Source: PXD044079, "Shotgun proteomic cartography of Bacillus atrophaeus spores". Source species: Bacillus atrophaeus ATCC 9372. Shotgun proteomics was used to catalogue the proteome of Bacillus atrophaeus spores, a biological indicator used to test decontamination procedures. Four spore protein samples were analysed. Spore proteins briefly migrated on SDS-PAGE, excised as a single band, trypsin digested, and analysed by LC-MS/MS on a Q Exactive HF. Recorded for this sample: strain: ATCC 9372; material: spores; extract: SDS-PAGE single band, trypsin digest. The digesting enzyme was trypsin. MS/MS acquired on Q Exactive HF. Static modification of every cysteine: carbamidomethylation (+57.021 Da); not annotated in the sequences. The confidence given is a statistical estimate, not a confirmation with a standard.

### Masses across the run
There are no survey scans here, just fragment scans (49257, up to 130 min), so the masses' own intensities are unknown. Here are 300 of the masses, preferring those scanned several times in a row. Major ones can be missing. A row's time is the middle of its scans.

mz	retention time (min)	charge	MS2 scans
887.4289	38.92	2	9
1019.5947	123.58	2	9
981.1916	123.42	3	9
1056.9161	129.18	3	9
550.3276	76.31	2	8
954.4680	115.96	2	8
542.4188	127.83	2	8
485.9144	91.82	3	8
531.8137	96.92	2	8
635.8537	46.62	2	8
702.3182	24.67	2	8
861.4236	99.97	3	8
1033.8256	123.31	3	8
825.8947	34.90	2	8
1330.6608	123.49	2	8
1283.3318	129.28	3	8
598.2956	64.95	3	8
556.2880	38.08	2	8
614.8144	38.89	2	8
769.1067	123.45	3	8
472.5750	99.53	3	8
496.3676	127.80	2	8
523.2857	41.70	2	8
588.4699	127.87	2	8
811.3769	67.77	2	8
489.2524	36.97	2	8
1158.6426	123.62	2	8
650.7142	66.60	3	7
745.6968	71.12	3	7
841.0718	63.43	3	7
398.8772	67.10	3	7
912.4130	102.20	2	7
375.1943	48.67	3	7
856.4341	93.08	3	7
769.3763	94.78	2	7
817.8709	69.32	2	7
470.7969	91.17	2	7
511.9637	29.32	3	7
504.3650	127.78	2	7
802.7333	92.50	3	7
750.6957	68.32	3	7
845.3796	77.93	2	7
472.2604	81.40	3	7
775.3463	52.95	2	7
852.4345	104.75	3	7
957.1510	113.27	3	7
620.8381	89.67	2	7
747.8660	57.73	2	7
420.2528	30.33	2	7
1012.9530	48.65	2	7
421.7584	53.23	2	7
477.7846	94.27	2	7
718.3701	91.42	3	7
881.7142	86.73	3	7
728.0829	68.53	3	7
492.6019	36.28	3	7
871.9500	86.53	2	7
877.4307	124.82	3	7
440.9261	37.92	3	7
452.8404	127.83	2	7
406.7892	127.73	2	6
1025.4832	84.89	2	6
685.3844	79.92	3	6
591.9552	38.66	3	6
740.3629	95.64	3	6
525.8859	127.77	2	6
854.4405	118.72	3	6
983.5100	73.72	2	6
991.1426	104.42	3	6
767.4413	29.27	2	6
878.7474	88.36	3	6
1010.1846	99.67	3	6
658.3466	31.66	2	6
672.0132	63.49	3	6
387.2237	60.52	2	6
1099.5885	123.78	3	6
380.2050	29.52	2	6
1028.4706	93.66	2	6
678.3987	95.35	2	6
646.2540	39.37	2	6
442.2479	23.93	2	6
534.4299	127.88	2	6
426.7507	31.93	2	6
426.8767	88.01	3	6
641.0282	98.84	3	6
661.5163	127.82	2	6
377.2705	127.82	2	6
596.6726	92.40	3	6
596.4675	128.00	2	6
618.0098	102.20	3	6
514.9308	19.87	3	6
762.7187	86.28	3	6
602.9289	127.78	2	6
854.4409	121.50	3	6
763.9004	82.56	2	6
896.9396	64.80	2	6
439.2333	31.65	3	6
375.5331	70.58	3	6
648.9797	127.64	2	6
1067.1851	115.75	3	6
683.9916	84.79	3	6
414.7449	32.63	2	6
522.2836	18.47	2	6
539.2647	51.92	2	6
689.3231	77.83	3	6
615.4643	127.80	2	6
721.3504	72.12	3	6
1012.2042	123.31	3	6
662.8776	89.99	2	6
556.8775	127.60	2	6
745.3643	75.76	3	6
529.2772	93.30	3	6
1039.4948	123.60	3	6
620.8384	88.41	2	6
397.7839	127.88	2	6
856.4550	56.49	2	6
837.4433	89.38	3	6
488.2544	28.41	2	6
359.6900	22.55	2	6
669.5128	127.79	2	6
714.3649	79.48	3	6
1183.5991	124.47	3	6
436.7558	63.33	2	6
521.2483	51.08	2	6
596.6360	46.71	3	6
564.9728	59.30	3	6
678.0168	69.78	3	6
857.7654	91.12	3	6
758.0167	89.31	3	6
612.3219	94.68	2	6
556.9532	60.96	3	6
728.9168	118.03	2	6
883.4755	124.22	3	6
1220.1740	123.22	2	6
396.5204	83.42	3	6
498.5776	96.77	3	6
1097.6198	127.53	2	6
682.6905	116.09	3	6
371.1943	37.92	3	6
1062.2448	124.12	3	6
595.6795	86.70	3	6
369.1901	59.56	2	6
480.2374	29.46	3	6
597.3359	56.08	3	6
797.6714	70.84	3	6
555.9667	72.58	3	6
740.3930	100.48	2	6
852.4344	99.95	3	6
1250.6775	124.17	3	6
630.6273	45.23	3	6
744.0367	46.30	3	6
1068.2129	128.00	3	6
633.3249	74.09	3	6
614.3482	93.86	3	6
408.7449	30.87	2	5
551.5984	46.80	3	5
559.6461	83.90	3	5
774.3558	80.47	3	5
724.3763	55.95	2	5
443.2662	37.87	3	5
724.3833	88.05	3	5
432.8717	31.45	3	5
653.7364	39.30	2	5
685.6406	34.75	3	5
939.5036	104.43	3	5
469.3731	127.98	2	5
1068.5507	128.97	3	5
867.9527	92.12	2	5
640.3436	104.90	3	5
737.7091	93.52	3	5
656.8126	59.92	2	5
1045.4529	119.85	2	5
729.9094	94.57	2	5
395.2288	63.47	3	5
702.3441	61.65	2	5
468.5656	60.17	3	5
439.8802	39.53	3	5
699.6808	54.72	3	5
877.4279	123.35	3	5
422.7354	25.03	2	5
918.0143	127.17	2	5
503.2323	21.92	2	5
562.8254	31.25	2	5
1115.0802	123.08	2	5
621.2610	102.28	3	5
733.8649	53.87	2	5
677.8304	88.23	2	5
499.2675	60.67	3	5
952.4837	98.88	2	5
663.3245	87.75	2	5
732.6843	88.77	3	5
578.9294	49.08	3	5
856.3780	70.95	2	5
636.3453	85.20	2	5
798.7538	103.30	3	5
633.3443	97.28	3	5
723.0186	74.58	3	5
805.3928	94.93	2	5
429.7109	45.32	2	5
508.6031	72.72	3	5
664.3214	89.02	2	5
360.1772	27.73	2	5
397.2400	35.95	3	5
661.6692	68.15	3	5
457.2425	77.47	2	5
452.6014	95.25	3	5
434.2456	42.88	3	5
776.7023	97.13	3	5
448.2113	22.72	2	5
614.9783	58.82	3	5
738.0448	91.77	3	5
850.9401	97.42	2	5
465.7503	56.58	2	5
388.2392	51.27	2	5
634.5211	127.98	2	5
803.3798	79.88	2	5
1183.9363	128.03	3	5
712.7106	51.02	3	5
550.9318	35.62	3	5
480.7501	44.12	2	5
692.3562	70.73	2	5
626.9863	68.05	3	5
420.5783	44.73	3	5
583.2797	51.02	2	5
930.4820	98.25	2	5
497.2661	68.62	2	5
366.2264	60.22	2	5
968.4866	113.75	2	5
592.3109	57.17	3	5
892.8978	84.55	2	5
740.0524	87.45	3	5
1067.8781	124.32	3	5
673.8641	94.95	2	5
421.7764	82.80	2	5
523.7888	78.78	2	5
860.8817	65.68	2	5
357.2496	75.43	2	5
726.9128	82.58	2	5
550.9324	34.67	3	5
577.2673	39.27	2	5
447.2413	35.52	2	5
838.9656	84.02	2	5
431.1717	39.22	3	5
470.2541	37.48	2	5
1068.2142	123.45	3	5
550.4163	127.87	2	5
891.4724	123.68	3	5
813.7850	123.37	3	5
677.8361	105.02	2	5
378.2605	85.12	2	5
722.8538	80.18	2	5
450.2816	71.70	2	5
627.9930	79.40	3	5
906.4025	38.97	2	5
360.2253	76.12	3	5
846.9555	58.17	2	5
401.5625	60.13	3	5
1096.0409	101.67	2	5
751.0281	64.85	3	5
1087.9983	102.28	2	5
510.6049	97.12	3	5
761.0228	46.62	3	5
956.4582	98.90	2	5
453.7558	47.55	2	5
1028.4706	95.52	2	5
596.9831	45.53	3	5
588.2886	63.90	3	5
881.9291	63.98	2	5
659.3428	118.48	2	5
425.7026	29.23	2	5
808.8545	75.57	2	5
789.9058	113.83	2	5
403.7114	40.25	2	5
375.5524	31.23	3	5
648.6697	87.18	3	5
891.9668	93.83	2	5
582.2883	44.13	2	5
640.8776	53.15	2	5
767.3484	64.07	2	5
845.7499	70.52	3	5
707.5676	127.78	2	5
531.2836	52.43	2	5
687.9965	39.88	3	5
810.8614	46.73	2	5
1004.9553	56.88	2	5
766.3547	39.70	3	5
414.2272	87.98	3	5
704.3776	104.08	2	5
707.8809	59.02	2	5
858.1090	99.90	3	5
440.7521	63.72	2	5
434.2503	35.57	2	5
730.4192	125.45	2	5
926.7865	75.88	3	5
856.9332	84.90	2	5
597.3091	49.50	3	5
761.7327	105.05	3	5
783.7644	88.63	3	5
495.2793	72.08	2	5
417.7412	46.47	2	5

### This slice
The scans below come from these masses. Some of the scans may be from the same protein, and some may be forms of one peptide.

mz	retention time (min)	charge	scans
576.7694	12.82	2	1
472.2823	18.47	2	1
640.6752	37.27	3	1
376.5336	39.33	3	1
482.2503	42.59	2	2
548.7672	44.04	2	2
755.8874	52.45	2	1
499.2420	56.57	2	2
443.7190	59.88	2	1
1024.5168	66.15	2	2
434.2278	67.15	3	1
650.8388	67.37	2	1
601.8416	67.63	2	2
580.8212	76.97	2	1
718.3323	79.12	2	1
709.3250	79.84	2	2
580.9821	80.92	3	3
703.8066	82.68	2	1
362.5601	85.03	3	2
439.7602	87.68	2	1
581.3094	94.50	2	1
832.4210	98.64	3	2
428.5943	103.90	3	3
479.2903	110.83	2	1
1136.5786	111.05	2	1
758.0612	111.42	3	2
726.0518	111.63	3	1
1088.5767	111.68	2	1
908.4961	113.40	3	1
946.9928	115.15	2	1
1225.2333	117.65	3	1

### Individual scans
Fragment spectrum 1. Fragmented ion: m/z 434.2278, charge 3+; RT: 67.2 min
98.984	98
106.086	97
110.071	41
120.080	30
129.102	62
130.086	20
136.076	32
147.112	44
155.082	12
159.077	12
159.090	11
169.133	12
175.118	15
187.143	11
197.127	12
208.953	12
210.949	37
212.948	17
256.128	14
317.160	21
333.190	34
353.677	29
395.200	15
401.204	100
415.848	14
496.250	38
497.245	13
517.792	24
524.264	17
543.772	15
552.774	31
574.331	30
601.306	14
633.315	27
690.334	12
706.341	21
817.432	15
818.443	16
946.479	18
Fragment assignments:
mz,ion
147.112,y1
333.190,y2
496.250,y3
633.315,y4
317.160,y4++
817.432,y6
946.479,y7
524.264,y8++
552.774,y9++
601.306,y10++
401.204,y10+++
197.127,b2
129.102,y1-H2O
130.086,y1-NH3
543.772,y9-H2O++
169.133,a2
256.128,internal PGT
110.071,immonium H
136.076,immonium Y
159.090,immonium W
818.443,y6 13C
Sequence: VPGTEALHYWK
ID confidence: confident, 99%
Other candidates: -

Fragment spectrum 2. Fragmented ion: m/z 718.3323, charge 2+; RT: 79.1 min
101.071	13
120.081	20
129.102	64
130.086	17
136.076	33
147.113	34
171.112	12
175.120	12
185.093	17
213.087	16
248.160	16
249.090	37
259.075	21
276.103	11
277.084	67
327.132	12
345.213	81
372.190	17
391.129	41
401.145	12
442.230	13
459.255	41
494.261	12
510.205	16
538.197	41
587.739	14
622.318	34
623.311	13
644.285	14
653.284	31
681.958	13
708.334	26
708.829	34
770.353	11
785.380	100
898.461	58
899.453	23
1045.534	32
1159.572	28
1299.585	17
Fragment assignments:
mz,ion
147.113,y1
248.160,y2
345.213,y3
459.255,y4
622.318,y5
785.380,y6
898.461,y7
1045.534,y8
1159.572,y9
277.084,b2
391.129,b3
538.197,b4
129.102,y1-H2O
130.086,y1-NH3
442.230,y4-NH3
213.087,b2-CH4SO
259.075,b2-H2O
327.132,b3-CH4SO
249.090,a2
510.205,a4
120.081,immonium F
136.076,immonium Y
Sequence: M(ox)ENFIYYNPTK
ID confidence: confident, 99%
Other candidates: -

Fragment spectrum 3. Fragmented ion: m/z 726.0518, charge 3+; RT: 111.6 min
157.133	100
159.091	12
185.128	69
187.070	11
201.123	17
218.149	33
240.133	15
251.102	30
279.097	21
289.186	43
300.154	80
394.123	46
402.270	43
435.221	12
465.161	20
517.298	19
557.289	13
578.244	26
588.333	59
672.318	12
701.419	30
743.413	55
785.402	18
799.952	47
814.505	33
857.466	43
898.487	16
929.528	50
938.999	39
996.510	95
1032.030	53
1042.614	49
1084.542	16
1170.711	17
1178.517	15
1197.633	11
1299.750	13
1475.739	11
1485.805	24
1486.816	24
Fragment assignments:
mz,ion
218.149,y2
289.186,y3
402.270,y4
517.298,y5
588.333,y6
701.419,y7
814.505,y8
929.528,y9
1042.614,y10
1170.711,y11
1299.750,y12
1485.805,y14
743.413,y14++
799.952,y15++
857.466,y16++
938.999,y17++
996.510,y18++
1032.030,y19++
185.128,b2
300.154,b3
578.244,b5
201.123,y2-NH3
157.133,a2
187.070,internal AD
251.102,internal DY-CO
279.097,internal DY
394.123,internal DYD
465.161,internal ADYD
1486.816,y14 13C
Sequence: LADYDIGEEKLDLIADIAAK
ID confidence: confident, 99%
Other candidates: -

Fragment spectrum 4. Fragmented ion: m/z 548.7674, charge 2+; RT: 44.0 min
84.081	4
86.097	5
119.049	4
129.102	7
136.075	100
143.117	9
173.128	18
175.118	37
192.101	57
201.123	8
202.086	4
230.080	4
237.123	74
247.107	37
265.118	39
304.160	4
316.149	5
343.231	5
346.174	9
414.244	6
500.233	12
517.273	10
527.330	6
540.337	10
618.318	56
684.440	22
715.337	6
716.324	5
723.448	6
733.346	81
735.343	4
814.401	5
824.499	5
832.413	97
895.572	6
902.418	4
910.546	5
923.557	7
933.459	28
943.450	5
Fragment assignments:
mz,ion
175.118,y1
304.160,y2
517.273,y4
618.318,y5
733.346,y6
832.413,y7
933.459,y8
265.118,b2
715.337,y6-H2O
716.324,y6-NH3
814.401,y7-H2O
247.107,b2-H2O
346.174,b3-H2O
237.123,a2
173.128,internal TV-CO
201.123,internal TV
316.149,internal TVD
136.075,immonium Y
Sequence: YTVDTNVER
ID confidence: confident, 99%
Other candidates: -
Probably mixed in: GLSRPIVTVR, charge 2, m/z 549.34; its peaks: b4 414.244, y6 684.440, b7 723.448, b8 824.499

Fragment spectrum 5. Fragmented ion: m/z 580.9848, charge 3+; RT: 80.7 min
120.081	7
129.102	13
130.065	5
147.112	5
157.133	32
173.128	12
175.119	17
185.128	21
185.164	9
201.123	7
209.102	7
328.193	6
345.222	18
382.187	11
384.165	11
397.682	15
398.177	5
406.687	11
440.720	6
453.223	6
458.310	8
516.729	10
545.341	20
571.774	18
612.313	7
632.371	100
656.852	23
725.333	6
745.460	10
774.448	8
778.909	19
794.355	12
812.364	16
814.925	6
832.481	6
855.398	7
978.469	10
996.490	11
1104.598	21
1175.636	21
Fragment assignments:
mz,ion
175.119,y1
345.222,y3
458.310,y4
545.341,y5
632.371,y6
745.460,y7
832.481,y8
1104.598,y11
1175.636,y12
656.852,y13++
778.909,y15++
185.128,b2
996.490,b10
328.193,y3-NH3
978.469,b10-H2O
157.133,a2
173.128,internal SI-CO
201.123,internal SI
209.102,internal HA
382.187,internal PFH
453.223,internal APFH
120.081,immonium F
Sequence: IAPFHAGTNSISSIGLR
ID confidence: confident, 99%
Other candidates: -

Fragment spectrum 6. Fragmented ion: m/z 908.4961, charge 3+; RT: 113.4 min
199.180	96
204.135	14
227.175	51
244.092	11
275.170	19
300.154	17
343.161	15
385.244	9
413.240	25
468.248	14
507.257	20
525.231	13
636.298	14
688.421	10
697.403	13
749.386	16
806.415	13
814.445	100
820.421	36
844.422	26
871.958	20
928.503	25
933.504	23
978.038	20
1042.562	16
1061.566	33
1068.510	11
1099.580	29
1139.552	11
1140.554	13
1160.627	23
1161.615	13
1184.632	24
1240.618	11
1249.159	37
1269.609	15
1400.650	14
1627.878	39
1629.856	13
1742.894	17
Fragment assignments:
mz,ion
204.135,y2
275.170,y3
507.257,y5
636.298,y6
749.386,y7
820.421,y8
933.504,y9
1061.566,y10
1160.627,y11
1627.878,y15
814.445,y15++
1742.894,y16
871.958,y16++
928.503,y17++
978.038,y18++
1042.562,y19++
1099.580,y20++
1184.632,y22++
1249.159,y23++
227.175,b2
413.240,b4
1240.618,y23-NH3++
199.180,a2
385.244,a4
244.092,internal NE
300.154,internal IEG
343.161,internal NEV
Sequence: IIEGLNEVIDPNQKVQIALETMAGK
ID confidence: confident, 99%
Other candidates: -

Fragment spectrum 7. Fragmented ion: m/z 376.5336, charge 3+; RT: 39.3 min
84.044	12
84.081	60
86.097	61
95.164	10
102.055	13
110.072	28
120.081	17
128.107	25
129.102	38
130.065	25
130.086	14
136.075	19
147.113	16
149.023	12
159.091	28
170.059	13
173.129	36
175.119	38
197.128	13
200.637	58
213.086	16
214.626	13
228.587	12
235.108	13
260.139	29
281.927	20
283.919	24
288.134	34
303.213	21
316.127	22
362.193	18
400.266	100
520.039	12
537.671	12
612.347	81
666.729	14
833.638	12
Fragment assignments:
mz,ion
175.119,y1
303.213,y2
400.266,y3
200.637,y3++
612.347,y5
362.193,y6-H2O++
173.129,a2
84.044,immonium E-H2O
84.081,immonium K-NH3
102.055,immonium E
159.091,immonium W
Sequence: VTWEPDPKR
ID confidence: probable, 95%
Other candidates: -

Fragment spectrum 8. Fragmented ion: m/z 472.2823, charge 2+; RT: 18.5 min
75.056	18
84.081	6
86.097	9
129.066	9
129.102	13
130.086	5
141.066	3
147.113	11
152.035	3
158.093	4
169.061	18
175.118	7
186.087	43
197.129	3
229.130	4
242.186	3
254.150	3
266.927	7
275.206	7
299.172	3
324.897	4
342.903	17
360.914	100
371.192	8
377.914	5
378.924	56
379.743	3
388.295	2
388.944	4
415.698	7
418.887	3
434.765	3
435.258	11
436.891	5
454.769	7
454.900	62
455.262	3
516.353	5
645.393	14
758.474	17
Fragment assignments:
mz,ion
147.113,y1
275.206,y2
388.295,y3
516.353,y4
645.393,y5
758.474,y6
379.743,y6++
186.087,b2
299.172,b3
129.102,y1-H2O
130.086,y1-NH3
434.765,y7-H2O++
435.258,y7-NH3++
169.061,b2-NH3
158.093,a2
371.192,internal QIE
84.081,immonium K-NH3
86.097,immonium L/I
Sequence: GQIEQLKK
ID confidence: confident, 99%
Other candidates: -

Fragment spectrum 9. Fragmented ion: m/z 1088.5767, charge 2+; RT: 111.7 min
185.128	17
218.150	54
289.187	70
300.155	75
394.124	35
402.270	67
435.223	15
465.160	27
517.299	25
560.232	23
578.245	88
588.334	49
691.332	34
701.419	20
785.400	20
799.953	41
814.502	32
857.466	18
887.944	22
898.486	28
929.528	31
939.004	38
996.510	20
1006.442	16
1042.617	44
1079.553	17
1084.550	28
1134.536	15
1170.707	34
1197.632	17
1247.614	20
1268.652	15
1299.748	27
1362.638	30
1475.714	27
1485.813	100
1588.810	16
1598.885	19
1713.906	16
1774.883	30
Same neutral mass as scan 3, at another charge and at about the same time. Recurring here: that scan's y10, y11, y12, y14, y15++, y16++, y17++ and y18++.
Fragment assignments:
mz,ion
218.150,y2
289.187,y3
402.270,y4
517.299,y5
588.334,y6
701.419,y7
814.502,y8
929.528,y9
1042.617,y10
1170.707,y11
1299.748,y12
1485.813,y14
1598.885,y15
799.953,y15++
857.466,y16++
939.004,y17++
996.510,y18++
185.128,b2
300.155,b3
578.245,b5
691.332,b6
1006.442,b9
1134.536,b10
1247.614,b11
1362.638,b12
1475.714,b13
1588.810,b14
1774.883,b16
887.944,b16++
560.232,b5-H2O
394.124,internal DYD
465.160,internal ADYD
Sequence: LADYDIGEEKLDLIADIAAK
ID confidence: confident, 99%
Other candidates: -

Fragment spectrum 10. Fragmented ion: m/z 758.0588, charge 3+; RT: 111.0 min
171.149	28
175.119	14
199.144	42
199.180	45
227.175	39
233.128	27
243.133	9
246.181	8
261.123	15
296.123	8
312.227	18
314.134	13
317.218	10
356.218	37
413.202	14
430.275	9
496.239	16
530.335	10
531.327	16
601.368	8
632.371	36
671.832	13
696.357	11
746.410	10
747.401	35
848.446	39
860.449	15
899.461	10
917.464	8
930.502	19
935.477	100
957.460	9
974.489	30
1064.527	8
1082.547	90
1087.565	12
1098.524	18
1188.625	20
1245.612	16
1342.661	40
Fragment assignments:
mz,ion
175.119,y1
430.275,y4
531.327,y5
632.371,y6
747.401,y7
848.446,y8
935.477,y9
1082.547,y10
1245.612,y11
1342.661,y12
671.832,y12++
199.144,b2
312.227,b3
530.335,b5
601.368,b6
930.502,b10
917.464,y9-H2O
1064.527,y10-H2O
171.149,a2
233.128,internal PY-CO
261.123,internal PY
Sequence: VVIFAAGTGNPYFSTDTTAALR
ID confidence: confident, 99%
Other candidates: -

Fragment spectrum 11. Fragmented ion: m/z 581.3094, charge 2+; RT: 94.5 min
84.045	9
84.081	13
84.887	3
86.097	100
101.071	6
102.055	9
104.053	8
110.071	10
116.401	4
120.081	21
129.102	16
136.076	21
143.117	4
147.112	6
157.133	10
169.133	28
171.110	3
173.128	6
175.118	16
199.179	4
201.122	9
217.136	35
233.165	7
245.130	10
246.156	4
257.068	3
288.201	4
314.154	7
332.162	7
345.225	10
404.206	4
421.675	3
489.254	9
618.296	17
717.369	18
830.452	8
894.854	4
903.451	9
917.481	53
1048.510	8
Fragment assignments:
mz,ion
175.118,y1
489.254,y3
618.296,y4
717.369,y5
830.452,y6
917.481,y7
1048.510,y8
245.130,b2
332.162,b3
314.154,b3-H2O
217.136,a2
173.128,internal SL-CO
201.122,internal SL
84.045,immonium E-H2O
86.097,immonium L/I
101.071,immonium Q
102.055,immonium E
104.053,immonium M
Sequence: IMSLVEQWR
ID confidence: confident, 99%
Other candidates: -

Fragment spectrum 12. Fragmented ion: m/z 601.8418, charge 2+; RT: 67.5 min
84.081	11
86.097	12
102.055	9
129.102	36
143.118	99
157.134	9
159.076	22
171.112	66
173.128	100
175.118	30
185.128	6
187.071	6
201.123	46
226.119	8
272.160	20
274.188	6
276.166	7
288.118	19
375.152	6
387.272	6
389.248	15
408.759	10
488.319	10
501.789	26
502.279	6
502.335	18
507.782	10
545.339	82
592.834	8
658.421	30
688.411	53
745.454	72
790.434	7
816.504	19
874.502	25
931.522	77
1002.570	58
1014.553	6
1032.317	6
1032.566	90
Fragment assignments:
mz,ion
175.118,y1
274.188,y2
387.272,y3
488.319,y4
545.339,y5
658.421,y6
745.454,y7
874.502,y8
931.522,y9
1032.566,y10
171.112,b2
272.160,b3
1014.553,y10-H2O
507.782,y10-H2O++
143.118,a2
592.834,parent-H2O++
159.076,internal TG
173.128,internal VT-CO
187.071,internal GE
201.123,internal VT
288.118,internal TGE
375.152,internal TGES
86.097,immonium L/I
102.055,immonium E
Sequence: AVTGESIGTIVR
ID confidence: confident, 99%
Other candidates: -

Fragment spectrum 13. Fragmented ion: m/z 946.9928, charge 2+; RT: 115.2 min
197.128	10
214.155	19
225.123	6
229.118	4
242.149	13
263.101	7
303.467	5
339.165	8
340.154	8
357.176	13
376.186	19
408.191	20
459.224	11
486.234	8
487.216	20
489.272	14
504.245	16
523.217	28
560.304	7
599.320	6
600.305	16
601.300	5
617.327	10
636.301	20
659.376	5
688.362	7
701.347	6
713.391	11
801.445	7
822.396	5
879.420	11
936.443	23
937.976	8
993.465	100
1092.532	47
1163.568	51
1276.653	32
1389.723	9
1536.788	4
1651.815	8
Fragment assignments:
mz,ion
408.191,y3
523.217,y4
636.301,y5
822.396,y7
879.420,y8
936.443,y9
993.465,y10
1092.532,y11
1163.568,y12
1276.653,y13
1389.723,y14
1651.815,y16
242.149,b2
357.176,b3
504.245,b4
617.327,b5
801.445,b7
225.123,b2-NH3
339.165,b3-H2O
340.154,b3-NH3
486.234,b4-H2O
487.216,b4-NH3
599.320,b5-H2O
600.305,b5-NH3
713.391,b6-NH3
214.155,a2
937.976,parent-H2O++
229.118,internal ID
263.101,internal DF
376.186,internal IDF
489.272,internal IDFL
Sequence: QIDFLLAVGGGSVIDCTK
ID confidence: confident, 99%
Other candidates: -

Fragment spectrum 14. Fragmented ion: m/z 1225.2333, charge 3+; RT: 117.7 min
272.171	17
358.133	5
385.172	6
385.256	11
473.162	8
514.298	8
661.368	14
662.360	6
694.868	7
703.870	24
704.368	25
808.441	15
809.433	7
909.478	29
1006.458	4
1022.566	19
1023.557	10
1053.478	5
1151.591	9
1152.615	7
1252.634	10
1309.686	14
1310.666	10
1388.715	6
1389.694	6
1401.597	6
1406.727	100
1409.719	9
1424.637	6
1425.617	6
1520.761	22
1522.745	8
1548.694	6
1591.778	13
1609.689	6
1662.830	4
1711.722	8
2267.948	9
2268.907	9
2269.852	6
Fragment assignments:
mz,ion
272.171,y2
385.256,y3
514.298,y4
661.368,y5
808.441,y6
909.478,y7
1022.566,y8
1151.591,y9
1252.634,y10
1309.686,y11
1406.727,y12
703.870,y12++
1520.761,y13
1662.830,y15
1401.597,b12
1548.694,b13
1711.722,b14
2267.948,b20
1388.715,y12-H2O
1389.694,y12-NH3
694.868,y12-H2O++
1424.637,b26-H2O++
358.133,internal NQD
385.172,internal PGTE
473.162,internal NQDD
704.368,y12++ 13C
Sequence: SVNQDDPTMYHLFYGDQAANPGTELTFFEIPR
ID confidence: confident, 99%
Other candidates: -

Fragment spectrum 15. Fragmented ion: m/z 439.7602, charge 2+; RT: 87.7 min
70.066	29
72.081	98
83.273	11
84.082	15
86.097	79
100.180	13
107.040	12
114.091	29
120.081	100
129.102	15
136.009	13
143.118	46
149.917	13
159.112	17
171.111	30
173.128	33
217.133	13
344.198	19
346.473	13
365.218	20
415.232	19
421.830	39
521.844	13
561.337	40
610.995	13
Fragment assignments:
mz,ion
365.218,y3
561.337,y5
171.111,b2
415.232,b4
129.102,y1-H2O
143.118,a2
344.198,internal FPV
70.066,immonium P
72.081,immonium V
84.082,immonium K-NH3
120.081,immonium F
Sequence: VAFPVFAK
ID confidence: probable, 95%
Other candidates: -

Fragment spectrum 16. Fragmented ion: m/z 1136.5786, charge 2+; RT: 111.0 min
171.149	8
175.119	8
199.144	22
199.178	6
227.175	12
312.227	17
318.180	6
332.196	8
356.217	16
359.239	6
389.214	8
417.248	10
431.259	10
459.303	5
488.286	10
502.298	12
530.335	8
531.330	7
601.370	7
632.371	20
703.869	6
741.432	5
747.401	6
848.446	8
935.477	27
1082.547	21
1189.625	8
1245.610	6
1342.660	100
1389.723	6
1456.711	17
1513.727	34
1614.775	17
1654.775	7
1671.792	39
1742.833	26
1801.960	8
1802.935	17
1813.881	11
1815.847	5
Same neutral mass as scan 10, at another charge and at about the same time. Recurring here: that scan's y5, y6, y7, y8, y9, y10, y11 and y12.
Fragment assignments:
mz,ion
175.119,y1
359.239,y3
531.330,y5
632.371,y6
747.401,y7
848.446,y8
935.477,y9
1082.547,y10
1245.610,y11
1342.660,y12
1456.711,y13
1513.727,y14
1614.775,y15
1671.792,y16
1742.833,y17
1813.881,y18
199.144,b2
312.227,b3
530.335,b5
601.370,b6
1654.775,y16-NH3
741.432,b8-H2O
171.149,a2
332.196,internal IFA
Sequence: VVIFAAGTGNPYFSTDTTAALR
ID confidence: probable, 90%
Other candidates: -

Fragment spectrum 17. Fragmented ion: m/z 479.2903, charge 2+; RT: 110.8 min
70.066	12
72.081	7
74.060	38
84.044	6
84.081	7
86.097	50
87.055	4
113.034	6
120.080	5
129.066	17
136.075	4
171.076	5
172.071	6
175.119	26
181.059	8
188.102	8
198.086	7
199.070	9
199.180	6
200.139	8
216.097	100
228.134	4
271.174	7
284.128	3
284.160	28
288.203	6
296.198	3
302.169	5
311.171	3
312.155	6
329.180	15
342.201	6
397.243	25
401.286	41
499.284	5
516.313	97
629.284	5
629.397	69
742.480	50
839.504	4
Fragment assignments:
mz,ion
175.119,y1
288.203,y2
401.286,y3
516.313,y4
629.397,y5
742.480,y6
216.097,b2
329.180,b3
271.174,y2-NH3
499.284,y4-NH3
839.504,y7-NH3
198.086,b2-H2O
199.070,b2-NH3
311.171,b3-H2O
312.155,b3-NH3
74.060,a1
188.102,a2
200.139,internal NL-CO
228.134,internal NL
342.201,internal LLD
86.097,immonium L/I
87.055,immonium N
Sequence: TNLLDILR
ID confidence: confident, 99%
Other candidates: -

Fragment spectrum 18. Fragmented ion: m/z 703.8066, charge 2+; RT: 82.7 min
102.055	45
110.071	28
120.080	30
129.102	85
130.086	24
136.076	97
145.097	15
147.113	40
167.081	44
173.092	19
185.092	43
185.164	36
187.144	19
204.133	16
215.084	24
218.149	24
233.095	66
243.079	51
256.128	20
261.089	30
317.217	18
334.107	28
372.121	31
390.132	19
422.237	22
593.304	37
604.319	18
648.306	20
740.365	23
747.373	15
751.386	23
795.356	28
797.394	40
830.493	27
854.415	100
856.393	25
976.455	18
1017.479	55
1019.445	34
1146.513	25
Fragment assignments:
mz,ion
147.113,y1
422.237,y3
593.304,y5
740.365,y6
797.394,y7
854.415,y8
1017.479,y9
1146.513,y10
261.089,b2
390.132,b3
129.102,y1-H2O
130.086,y1-NH3
243.079,b2-H2O
372.121,b3-H2O
102.055,a1
233.095,a2
120.080,immonium F
136.076,immonium Y
Sequence: EMEYGGFGNFQK
ID confidence: confident, 99%
Other candidates: -

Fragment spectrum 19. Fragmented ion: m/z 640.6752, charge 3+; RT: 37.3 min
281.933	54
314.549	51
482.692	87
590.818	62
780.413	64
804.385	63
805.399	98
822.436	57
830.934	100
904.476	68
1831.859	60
Fragment assignments:
mz,ion
904.476,y9
830.934,y16++
780.413,b7
822.436,y16-NH3++
Sequence: MKVNGIHHVSALTADAQK
ID confidence: possible, 60%
Other candidates: -

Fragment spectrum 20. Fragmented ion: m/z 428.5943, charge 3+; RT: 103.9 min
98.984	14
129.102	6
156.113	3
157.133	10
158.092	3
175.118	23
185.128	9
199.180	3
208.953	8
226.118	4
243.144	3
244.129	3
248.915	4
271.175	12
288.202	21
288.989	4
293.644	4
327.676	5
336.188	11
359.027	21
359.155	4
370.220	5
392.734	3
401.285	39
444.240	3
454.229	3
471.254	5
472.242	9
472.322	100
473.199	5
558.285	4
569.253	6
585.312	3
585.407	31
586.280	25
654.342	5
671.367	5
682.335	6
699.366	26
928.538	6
Fragment assignments:
mz,ion
175.118,y1
288.202,y2
401.285,y3
472.322,y4
585.407,y5
928.538,y8
471.254,b4
586.280,b5
293.644,b5++
699.366,b6
158.092,y1-NH3
271.175,y2-NH3
454.229,b4-NH3
569.253,b5-NH3
682.335,b6-NH3
558.285,a5
671.367,a6
157.133,internal LA-CO
185.128,internal LA
243.144,internal NK
244.129,internal KD
359.155,internal KDD
472.242,internal KDDI
473.199,internal NKDD
Sequence: LNKDDILAILR
ID confidence: confident, 98%
Other candidates: -

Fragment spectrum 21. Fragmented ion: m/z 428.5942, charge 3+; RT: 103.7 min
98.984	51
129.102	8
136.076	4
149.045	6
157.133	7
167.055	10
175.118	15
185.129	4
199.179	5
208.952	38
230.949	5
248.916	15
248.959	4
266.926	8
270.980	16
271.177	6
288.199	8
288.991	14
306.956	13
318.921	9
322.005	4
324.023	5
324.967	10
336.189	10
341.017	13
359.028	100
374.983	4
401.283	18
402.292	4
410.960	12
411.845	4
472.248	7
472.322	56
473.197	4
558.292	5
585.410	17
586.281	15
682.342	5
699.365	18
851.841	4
The same precursor as scan 20 and at about the same time. Recurring here: scan 20's b5, b6, y1, y2, y3, y4 and y5.
Fragment assignments:
mz,ion
175.118,y1
288.199,y2
401.283,y3
472.322,y4
585.410,y5
586.281,b5
699.365,b6
271.177,y2-NH3
682.342,b6-NH3
473.197,internal NKDD
Sequence: LNKDDILAILR
ID confidence: confident, 99%
Other candidates: -

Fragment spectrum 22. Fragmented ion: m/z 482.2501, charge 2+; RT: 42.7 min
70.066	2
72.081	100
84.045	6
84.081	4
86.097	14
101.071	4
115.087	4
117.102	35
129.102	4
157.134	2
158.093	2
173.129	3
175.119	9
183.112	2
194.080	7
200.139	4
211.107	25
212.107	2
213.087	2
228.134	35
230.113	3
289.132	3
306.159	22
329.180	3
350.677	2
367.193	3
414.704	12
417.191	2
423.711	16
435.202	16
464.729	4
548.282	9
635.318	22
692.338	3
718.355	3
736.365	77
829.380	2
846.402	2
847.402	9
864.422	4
Fragment assignments:
mz,ion
175.119,y1
306.159,y2
435.202,y3
548.282,y4
635.318,y5
736.365,y6
864.422,y7
228.134,b2
329.180,b3
158.093,y1-NH3
289.132,y2-NH3
417.191,y3-H2O
718.355,y6-H2O
846.402,y7-H2O
847.402,y7-NH3
423.711,y7-H2O++
211.107,b2-NH3
200.139,a2
230.113,internal QT
72.081,immonium V
84.045,immonium E-H2O
86.097,immonium L/I
101.071,immonium Q
Sequence: VQTSIEMR
ID confidence: confident, 99%
Other candidates: -

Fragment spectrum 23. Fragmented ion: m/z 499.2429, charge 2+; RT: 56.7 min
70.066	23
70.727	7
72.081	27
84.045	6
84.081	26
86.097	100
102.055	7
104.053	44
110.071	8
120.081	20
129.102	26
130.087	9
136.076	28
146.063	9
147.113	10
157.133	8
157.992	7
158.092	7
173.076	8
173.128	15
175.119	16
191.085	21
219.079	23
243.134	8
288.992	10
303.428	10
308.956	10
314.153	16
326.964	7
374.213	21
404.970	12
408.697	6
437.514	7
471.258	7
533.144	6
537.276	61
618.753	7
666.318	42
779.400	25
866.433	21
Fragment assignments:
mz,ion
175.119,y1
374.213,y4
537.276,y5
666.318,y6
779.400,y7
866.433,y8
219.079,b2
158.092,y1-NH3
314.153,b3-H2O
191.085,a2
243.134,internal LE
84.045,immonium E-H2O
86.097,immonium L/I
102.055,immonium E
104.053,immonium M
136.076,immonium Y
Sequence: MSLEYAAGR
ID confidence: confident, 99%
Other candidates: -

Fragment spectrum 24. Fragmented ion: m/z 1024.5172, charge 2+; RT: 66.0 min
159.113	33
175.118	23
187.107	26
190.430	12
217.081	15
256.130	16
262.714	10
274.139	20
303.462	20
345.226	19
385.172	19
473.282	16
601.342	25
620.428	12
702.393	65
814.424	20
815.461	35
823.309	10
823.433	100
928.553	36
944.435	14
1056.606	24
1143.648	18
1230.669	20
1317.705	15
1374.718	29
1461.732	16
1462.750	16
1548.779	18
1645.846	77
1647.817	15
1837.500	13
Fragment assignments:
mz,ion
175.118,y1
345.226,y3
473.282,y4
601.342,y5
702.393,y6
815.461,y7
928.553,y8
1056.606,y9
1143.648,y10
1230.669,y11
1317.705,y12
1374.718,y13
1548.779,y15
1645.846,y16
823.433,y16++
187.107,b2
274.139,b3
814.424,y16-H2O++
256.130,b3-H2O
385.172,b4-H2O
159.113,a2
217.081,internal SE
Sequence: SVSEPSSGSSSQLLTQQAVR
ID confidence: confident, 99%
Other candidates: -

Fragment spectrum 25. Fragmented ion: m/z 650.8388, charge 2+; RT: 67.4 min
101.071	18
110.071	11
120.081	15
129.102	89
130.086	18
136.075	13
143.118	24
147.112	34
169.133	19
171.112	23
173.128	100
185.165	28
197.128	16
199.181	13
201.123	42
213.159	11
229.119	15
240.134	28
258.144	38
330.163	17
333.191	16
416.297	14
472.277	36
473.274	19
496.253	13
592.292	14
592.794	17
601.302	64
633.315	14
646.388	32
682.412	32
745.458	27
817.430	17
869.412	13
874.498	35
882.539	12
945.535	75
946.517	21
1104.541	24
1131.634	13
The same neutral mass as scan 1, in a different charge state and at about the same time. Recurring here: that scan's b2, y1, y2, y3, y4, y6 and y10++.
Fragment assignments:
mz,ion
147.112,y1
333.191,y2
496.253,y3
633.315,y4
817.430,y6
1104.541,y9
601.302,y10++
197.128,b2
129.102,y1-H2O
130.086,y1-NH3
592.292,y10-H2O++
592.794,y10-NH3++
169.133,a2
110.071,immonium H
136.075,immonium Y
Sequence: VPGTEALHYWK
ID confidence: confident, 99%
Other candidates: -
Probably mixed in: GLSVAEVTELRK, charge 2, m/z 651.38; its peaks: b2 171.112, b3 258.144, y3 416.297, y5 646.388, y6 745.458, y7 874.498, y8 945.535, y10 1131.634

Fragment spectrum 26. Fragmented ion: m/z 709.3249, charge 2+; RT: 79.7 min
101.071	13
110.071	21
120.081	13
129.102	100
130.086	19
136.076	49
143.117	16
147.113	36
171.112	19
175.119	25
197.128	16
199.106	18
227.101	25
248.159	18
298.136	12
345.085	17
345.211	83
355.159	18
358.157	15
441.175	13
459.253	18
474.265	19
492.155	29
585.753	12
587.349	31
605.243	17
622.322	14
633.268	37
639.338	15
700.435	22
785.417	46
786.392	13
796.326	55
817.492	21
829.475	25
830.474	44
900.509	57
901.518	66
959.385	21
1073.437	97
Compared with scan 2, this peptide measures about 18.01 Da lighter. The peaks in common include that scan's y1, y2, y3, y4 and y5.
Fragment assignments:
mz,ion
147.113,y1
248.159,y2
345.211,y3
459.253,y4
622.322,y5
633.268,b5
796.326,b6
959.385,b7
1073.437,b8
129.102,y1-H2O
130.086,y1-NH3
441.175,internal YYN
120.081,immonium F
136.076,immonium Y
Sequence: M(ox)E(-h2o)NFIYYNPTK
ID confidence: probable, 85%
Other candidates: -

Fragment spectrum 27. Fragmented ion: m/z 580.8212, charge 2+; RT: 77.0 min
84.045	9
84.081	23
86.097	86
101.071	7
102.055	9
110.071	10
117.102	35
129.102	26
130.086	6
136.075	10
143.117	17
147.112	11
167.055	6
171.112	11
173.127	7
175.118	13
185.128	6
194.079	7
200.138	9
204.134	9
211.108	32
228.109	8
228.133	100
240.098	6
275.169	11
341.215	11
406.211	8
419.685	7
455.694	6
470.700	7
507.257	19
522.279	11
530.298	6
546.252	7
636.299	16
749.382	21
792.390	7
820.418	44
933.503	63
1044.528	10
Against scan 6, this peptide measures about 1562.84 Da lighter. Shared peaks include scan 6's y2, y3, y5, y6, y7, y8 and y9.
Fragment assignments:
mz,ion
147.112,y1
204.134,y2
275.169,y3
406.211,y4
507.257,y5
636.299,y6
749.382,y7
820.418,y8
933.503,y9
228.133,b2
341.215,b3
129.102,y1-H2O
130.086,y1-NH3
1044.528,y10-NH3
522.279,y10-H2O++
211.108,b2-NH3
200.138,a2
185.128,internal IA
84.045,immonium E-H2O
84.081,immonium K-NH3
86.097,immonium L/I
101.071,immonium Q
102.055,immonium E
Sequence: VQIALETMAGK
ID confidence: confident, 99%
Other candidates: -

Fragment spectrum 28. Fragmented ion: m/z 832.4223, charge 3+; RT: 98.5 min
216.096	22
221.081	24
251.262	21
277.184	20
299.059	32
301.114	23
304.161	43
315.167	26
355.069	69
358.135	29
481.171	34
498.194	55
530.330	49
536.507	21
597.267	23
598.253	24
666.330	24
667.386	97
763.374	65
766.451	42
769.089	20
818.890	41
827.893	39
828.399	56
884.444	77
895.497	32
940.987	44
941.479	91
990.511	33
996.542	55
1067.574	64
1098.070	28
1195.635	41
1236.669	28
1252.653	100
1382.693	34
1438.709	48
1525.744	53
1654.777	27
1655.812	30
Fragment assignments:
mz,ion
304.161,y2
530.330,y4
667.386,y5
766.451,y6
895.497,y7
996.542,y8
1067.574,y9
1195.635,y11
1252.653,y12
1438.709,y14
1525.744,y15
763.374,y15++
1654.777,y16
827.893,y16++
884.444,y17++
940.987,y18++
990.511,y19++
1098.070,y22++
301.114,b3
358.135,b4
818.890,y16-H2O++
498.194,b6-H2O
597.267,b7-H2O
598.253,b7-NH3
216.096,internal GSA
315.167,internal GSAV
828.399,y16++ 13C
Sequence: DGQGSAVILESGEGGAATEVHLIER
ID confidence: probable, 90%
Other candidates: -

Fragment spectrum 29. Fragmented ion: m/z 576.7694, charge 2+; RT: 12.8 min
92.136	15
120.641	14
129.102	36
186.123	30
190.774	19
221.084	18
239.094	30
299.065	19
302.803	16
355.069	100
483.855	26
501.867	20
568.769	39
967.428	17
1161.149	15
Fragment assignments:
mz,ion
967.428,y9
186.123,b2
Sequence: GKTGSDLGM(ox)DR
ID confidence: possible, 60%
Other candidates: -

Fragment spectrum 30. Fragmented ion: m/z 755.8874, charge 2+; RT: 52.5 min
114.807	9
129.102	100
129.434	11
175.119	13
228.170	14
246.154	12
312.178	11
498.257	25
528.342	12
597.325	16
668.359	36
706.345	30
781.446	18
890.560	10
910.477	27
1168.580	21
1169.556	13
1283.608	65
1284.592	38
Fragment assignments:
mz,ion
175.119,y1
312.178,y2
498.257,y3
597.325,y4
668.359,y5
781.446,y6
910.477,y7
1168.580,y9
1283.608,y10
706.345,y11++
228.170,b2
Sequence: VKDEEELAVWHR
ID confidence: confident, 99%
Other candidates: -

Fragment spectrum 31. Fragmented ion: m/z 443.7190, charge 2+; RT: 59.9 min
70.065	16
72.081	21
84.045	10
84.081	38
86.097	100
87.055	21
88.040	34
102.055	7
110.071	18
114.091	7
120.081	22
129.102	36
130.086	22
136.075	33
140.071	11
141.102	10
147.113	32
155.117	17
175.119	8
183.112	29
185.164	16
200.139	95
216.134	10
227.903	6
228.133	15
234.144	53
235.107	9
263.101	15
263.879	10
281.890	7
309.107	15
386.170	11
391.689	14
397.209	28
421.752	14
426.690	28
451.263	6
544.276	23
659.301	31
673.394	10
Fragment assignments:
mz,ion
147.113,y1
234.144,y2
397.209,y3
544.276,y4
659.301,y5
228.133,b2
129.102,y1-H2O
130.086,y1-NH3
216.134,y2-H2O
87.055,a1
200.139,a2
235.107,internal DF-CO
263.101,internal DF
84.081,immonium K-NH3
86.097,immonium L/I
88.040,immonium D
120.081,immonium F
136.075,immonium Y
Sequence: NLDFYSK
ID confidence: confident, 99%
Other candidates: -

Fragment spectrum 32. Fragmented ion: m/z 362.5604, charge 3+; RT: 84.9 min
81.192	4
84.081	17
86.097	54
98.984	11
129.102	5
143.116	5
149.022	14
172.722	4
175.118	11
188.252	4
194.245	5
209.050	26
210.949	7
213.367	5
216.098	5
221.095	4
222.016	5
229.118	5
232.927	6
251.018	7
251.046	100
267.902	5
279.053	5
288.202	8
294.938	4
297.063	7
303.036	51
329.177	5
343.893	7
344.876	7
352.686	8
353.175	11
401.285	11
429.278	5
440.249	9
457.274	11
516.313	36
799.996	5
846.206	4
Against scan 17, the neutral mass is about 128.09 Da heavier. Shared peaks include that scan's y1, y2, y3 and y4. Shifted by that mass: scan 17's b3 to 457.274 (b4 here).
Fragment assignments:
mz,ion
175.118,y1
288.202,y2
401.285,y3
516.313,y4
457.274,b4
440.249,b4-NH3
429.278,a4
84.081,immonium K-NH3
86.097,immonium L/I
Sequence: KTNLLDILR
ID confidence: confident, 99%
Other candidates: -

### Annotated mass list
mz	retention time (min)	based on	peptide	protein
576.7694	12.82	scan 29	GKTGSDLGM(ox)DR (uncertain)	pyrH, if the peptide is right
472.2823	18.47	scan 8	GQIEQLKK	YugK (A0ABM5M0D3)
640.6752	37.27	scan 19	MKVNGIHHVSALTADAQK (uncertain)	Hydroquinone-specific extradiol dioxygenase (A0ABN3Z886), if the peptide is right
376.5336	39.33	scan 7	VTWEPDPKR	isochorismatase (A0ABM5M0K0)
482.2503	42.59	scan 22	VQTSIEMR	pyrH
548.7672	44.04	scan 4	YTVDTNVER	YugK (A0ABM5M0D3)
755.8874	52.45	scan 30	VKDEEELAVWHR	Hydroquinone-specific extradiol dioxygenase (A0ABN3Z886)
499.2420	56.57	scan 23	MSLEYAAGR	isochorismatase (A0ABM5M0K0)
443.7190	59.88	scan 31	NLDFYSK	Hydroquinone-specific extradiol dioxygenase (A0ABN3Z886)
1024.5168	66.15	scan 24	SVSEPSSGSSSQLLTQQAVR	isochorismatase (A0ABM5M0K0)
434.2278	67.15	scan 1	VPGTEALHYWK	Hydroquinone-specific extradiol dioxygenase (A0ABN3Z886)
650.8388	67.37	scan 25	VPGTEALHYWK	Hydroquinone-specific extradiol dioxygenase (A0ABN3Z886)
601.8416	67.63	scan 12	AVTGESIGTIVR	pyrH
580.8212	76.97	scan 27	VQIALETMAGK	nfo
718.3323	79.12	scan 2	M(ox)ENFIYYNPTK	YugK (A0ABM5M0D3)
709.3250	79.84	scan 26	M(ox)E(-h2o)NFIYYNPTK	YugK (A0ABM5M0D3)
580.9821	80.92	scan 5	IAPFHAGTNSISSIGLR	Hydroquinone-specific extradiol dioxygenase (A0ABN3Z886)
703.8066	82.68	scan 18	EMEYGGFGNFQK	YugK (A0ABM5M0D3)
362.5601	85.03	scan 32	KTNLLDILR	isochorismatase (A0ABM5M0K0)
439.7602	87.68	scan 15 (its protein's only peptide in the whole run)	VAFPVFAK	Colanic acid exporter (A0ABN3ZG66) (rests on one peptide)
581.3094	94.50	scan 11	IMSLVEQWR	isochorismatase (A0ABM5M0K0)
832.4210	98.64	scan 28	DGQGSAVILESGEGGAATEVHLIER	Hydroquinone-specific extradiol dioxygenase (A0ABN3Z886)
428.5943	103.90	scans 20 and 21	LNKDDILAILR	YugK (A0ABM5M0D3)
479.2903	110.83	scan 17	TNLLDILR	isochorismatase (A0ABM5M0K0)
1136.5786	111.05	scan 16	VVIFAAGTGNPYFSTDTTAALR	pyrH
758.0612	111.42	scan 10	VVIFAAGTGNPYFSTDTTAALR	pyrH
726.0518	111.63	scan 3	LADYDIGEEKLDLIADIAAK	YugK (A0ABM5M0D3)
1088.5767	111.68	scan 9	LADYDIGEEKLDLIADIAAK	YugK (A0ABM5M0D3)
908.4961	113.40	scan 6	IIEGLNEVIDPNQKVQIALETMAGK	nfo
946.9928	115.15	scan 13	QIDFLLAVGGGSVIDCTK	YugK (A0ABM5M0D3)
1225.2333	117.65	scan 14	SVNQDDPTMYHLFYGDQAANPGTELTFFEIPR	Hydroquinone-specific extradiol dioxygenase (A0ABN3Z886)

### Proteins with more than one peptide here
- Scans 1, 5, 14, 25, 28, 30 and 31: 6 peptides of Hydroquinone-specific extradiol dioxygenase (BATR1942_04115, A0ABN3Z886). These scans cover residues 19-25, 35-94, 187-211 and 231-242 of its 316 residues. Scan 19 may belong here too.
- Scans 2, 3, 4, 8, 9, 13, 18, 20, 21 and 26: 7 peptides of YugK (BATR1942_13525, A0ABM5M0D3). These scans cover residues 1-11, 17-24, 88-105, 295-303 and 345-387 of its 390 residues.
- Scans 6 and 27: 2 peptides of Probable endonuclease 4 (nfo, A0ABM5LYV3). These scans cover residues 126-150 of its 297 residues.
- Scans 7, 11, 17, 23, 24 and 32: 6 peptides of isochorismatase (BATR1942_13805, A0ABM5M0K0). These scans cover residues 22-30, 131-139, 188-196, 216-235 and 265-273 of its 311 residues.
- Scans 10, 12, 16 and 22: 3 peptides of Uridylate kinase (pyrH, A0ABM5LWD0). These scans cover residues 101-108, 128-149 and 227-238 of its 240 residues. Scan 29 may belong here too.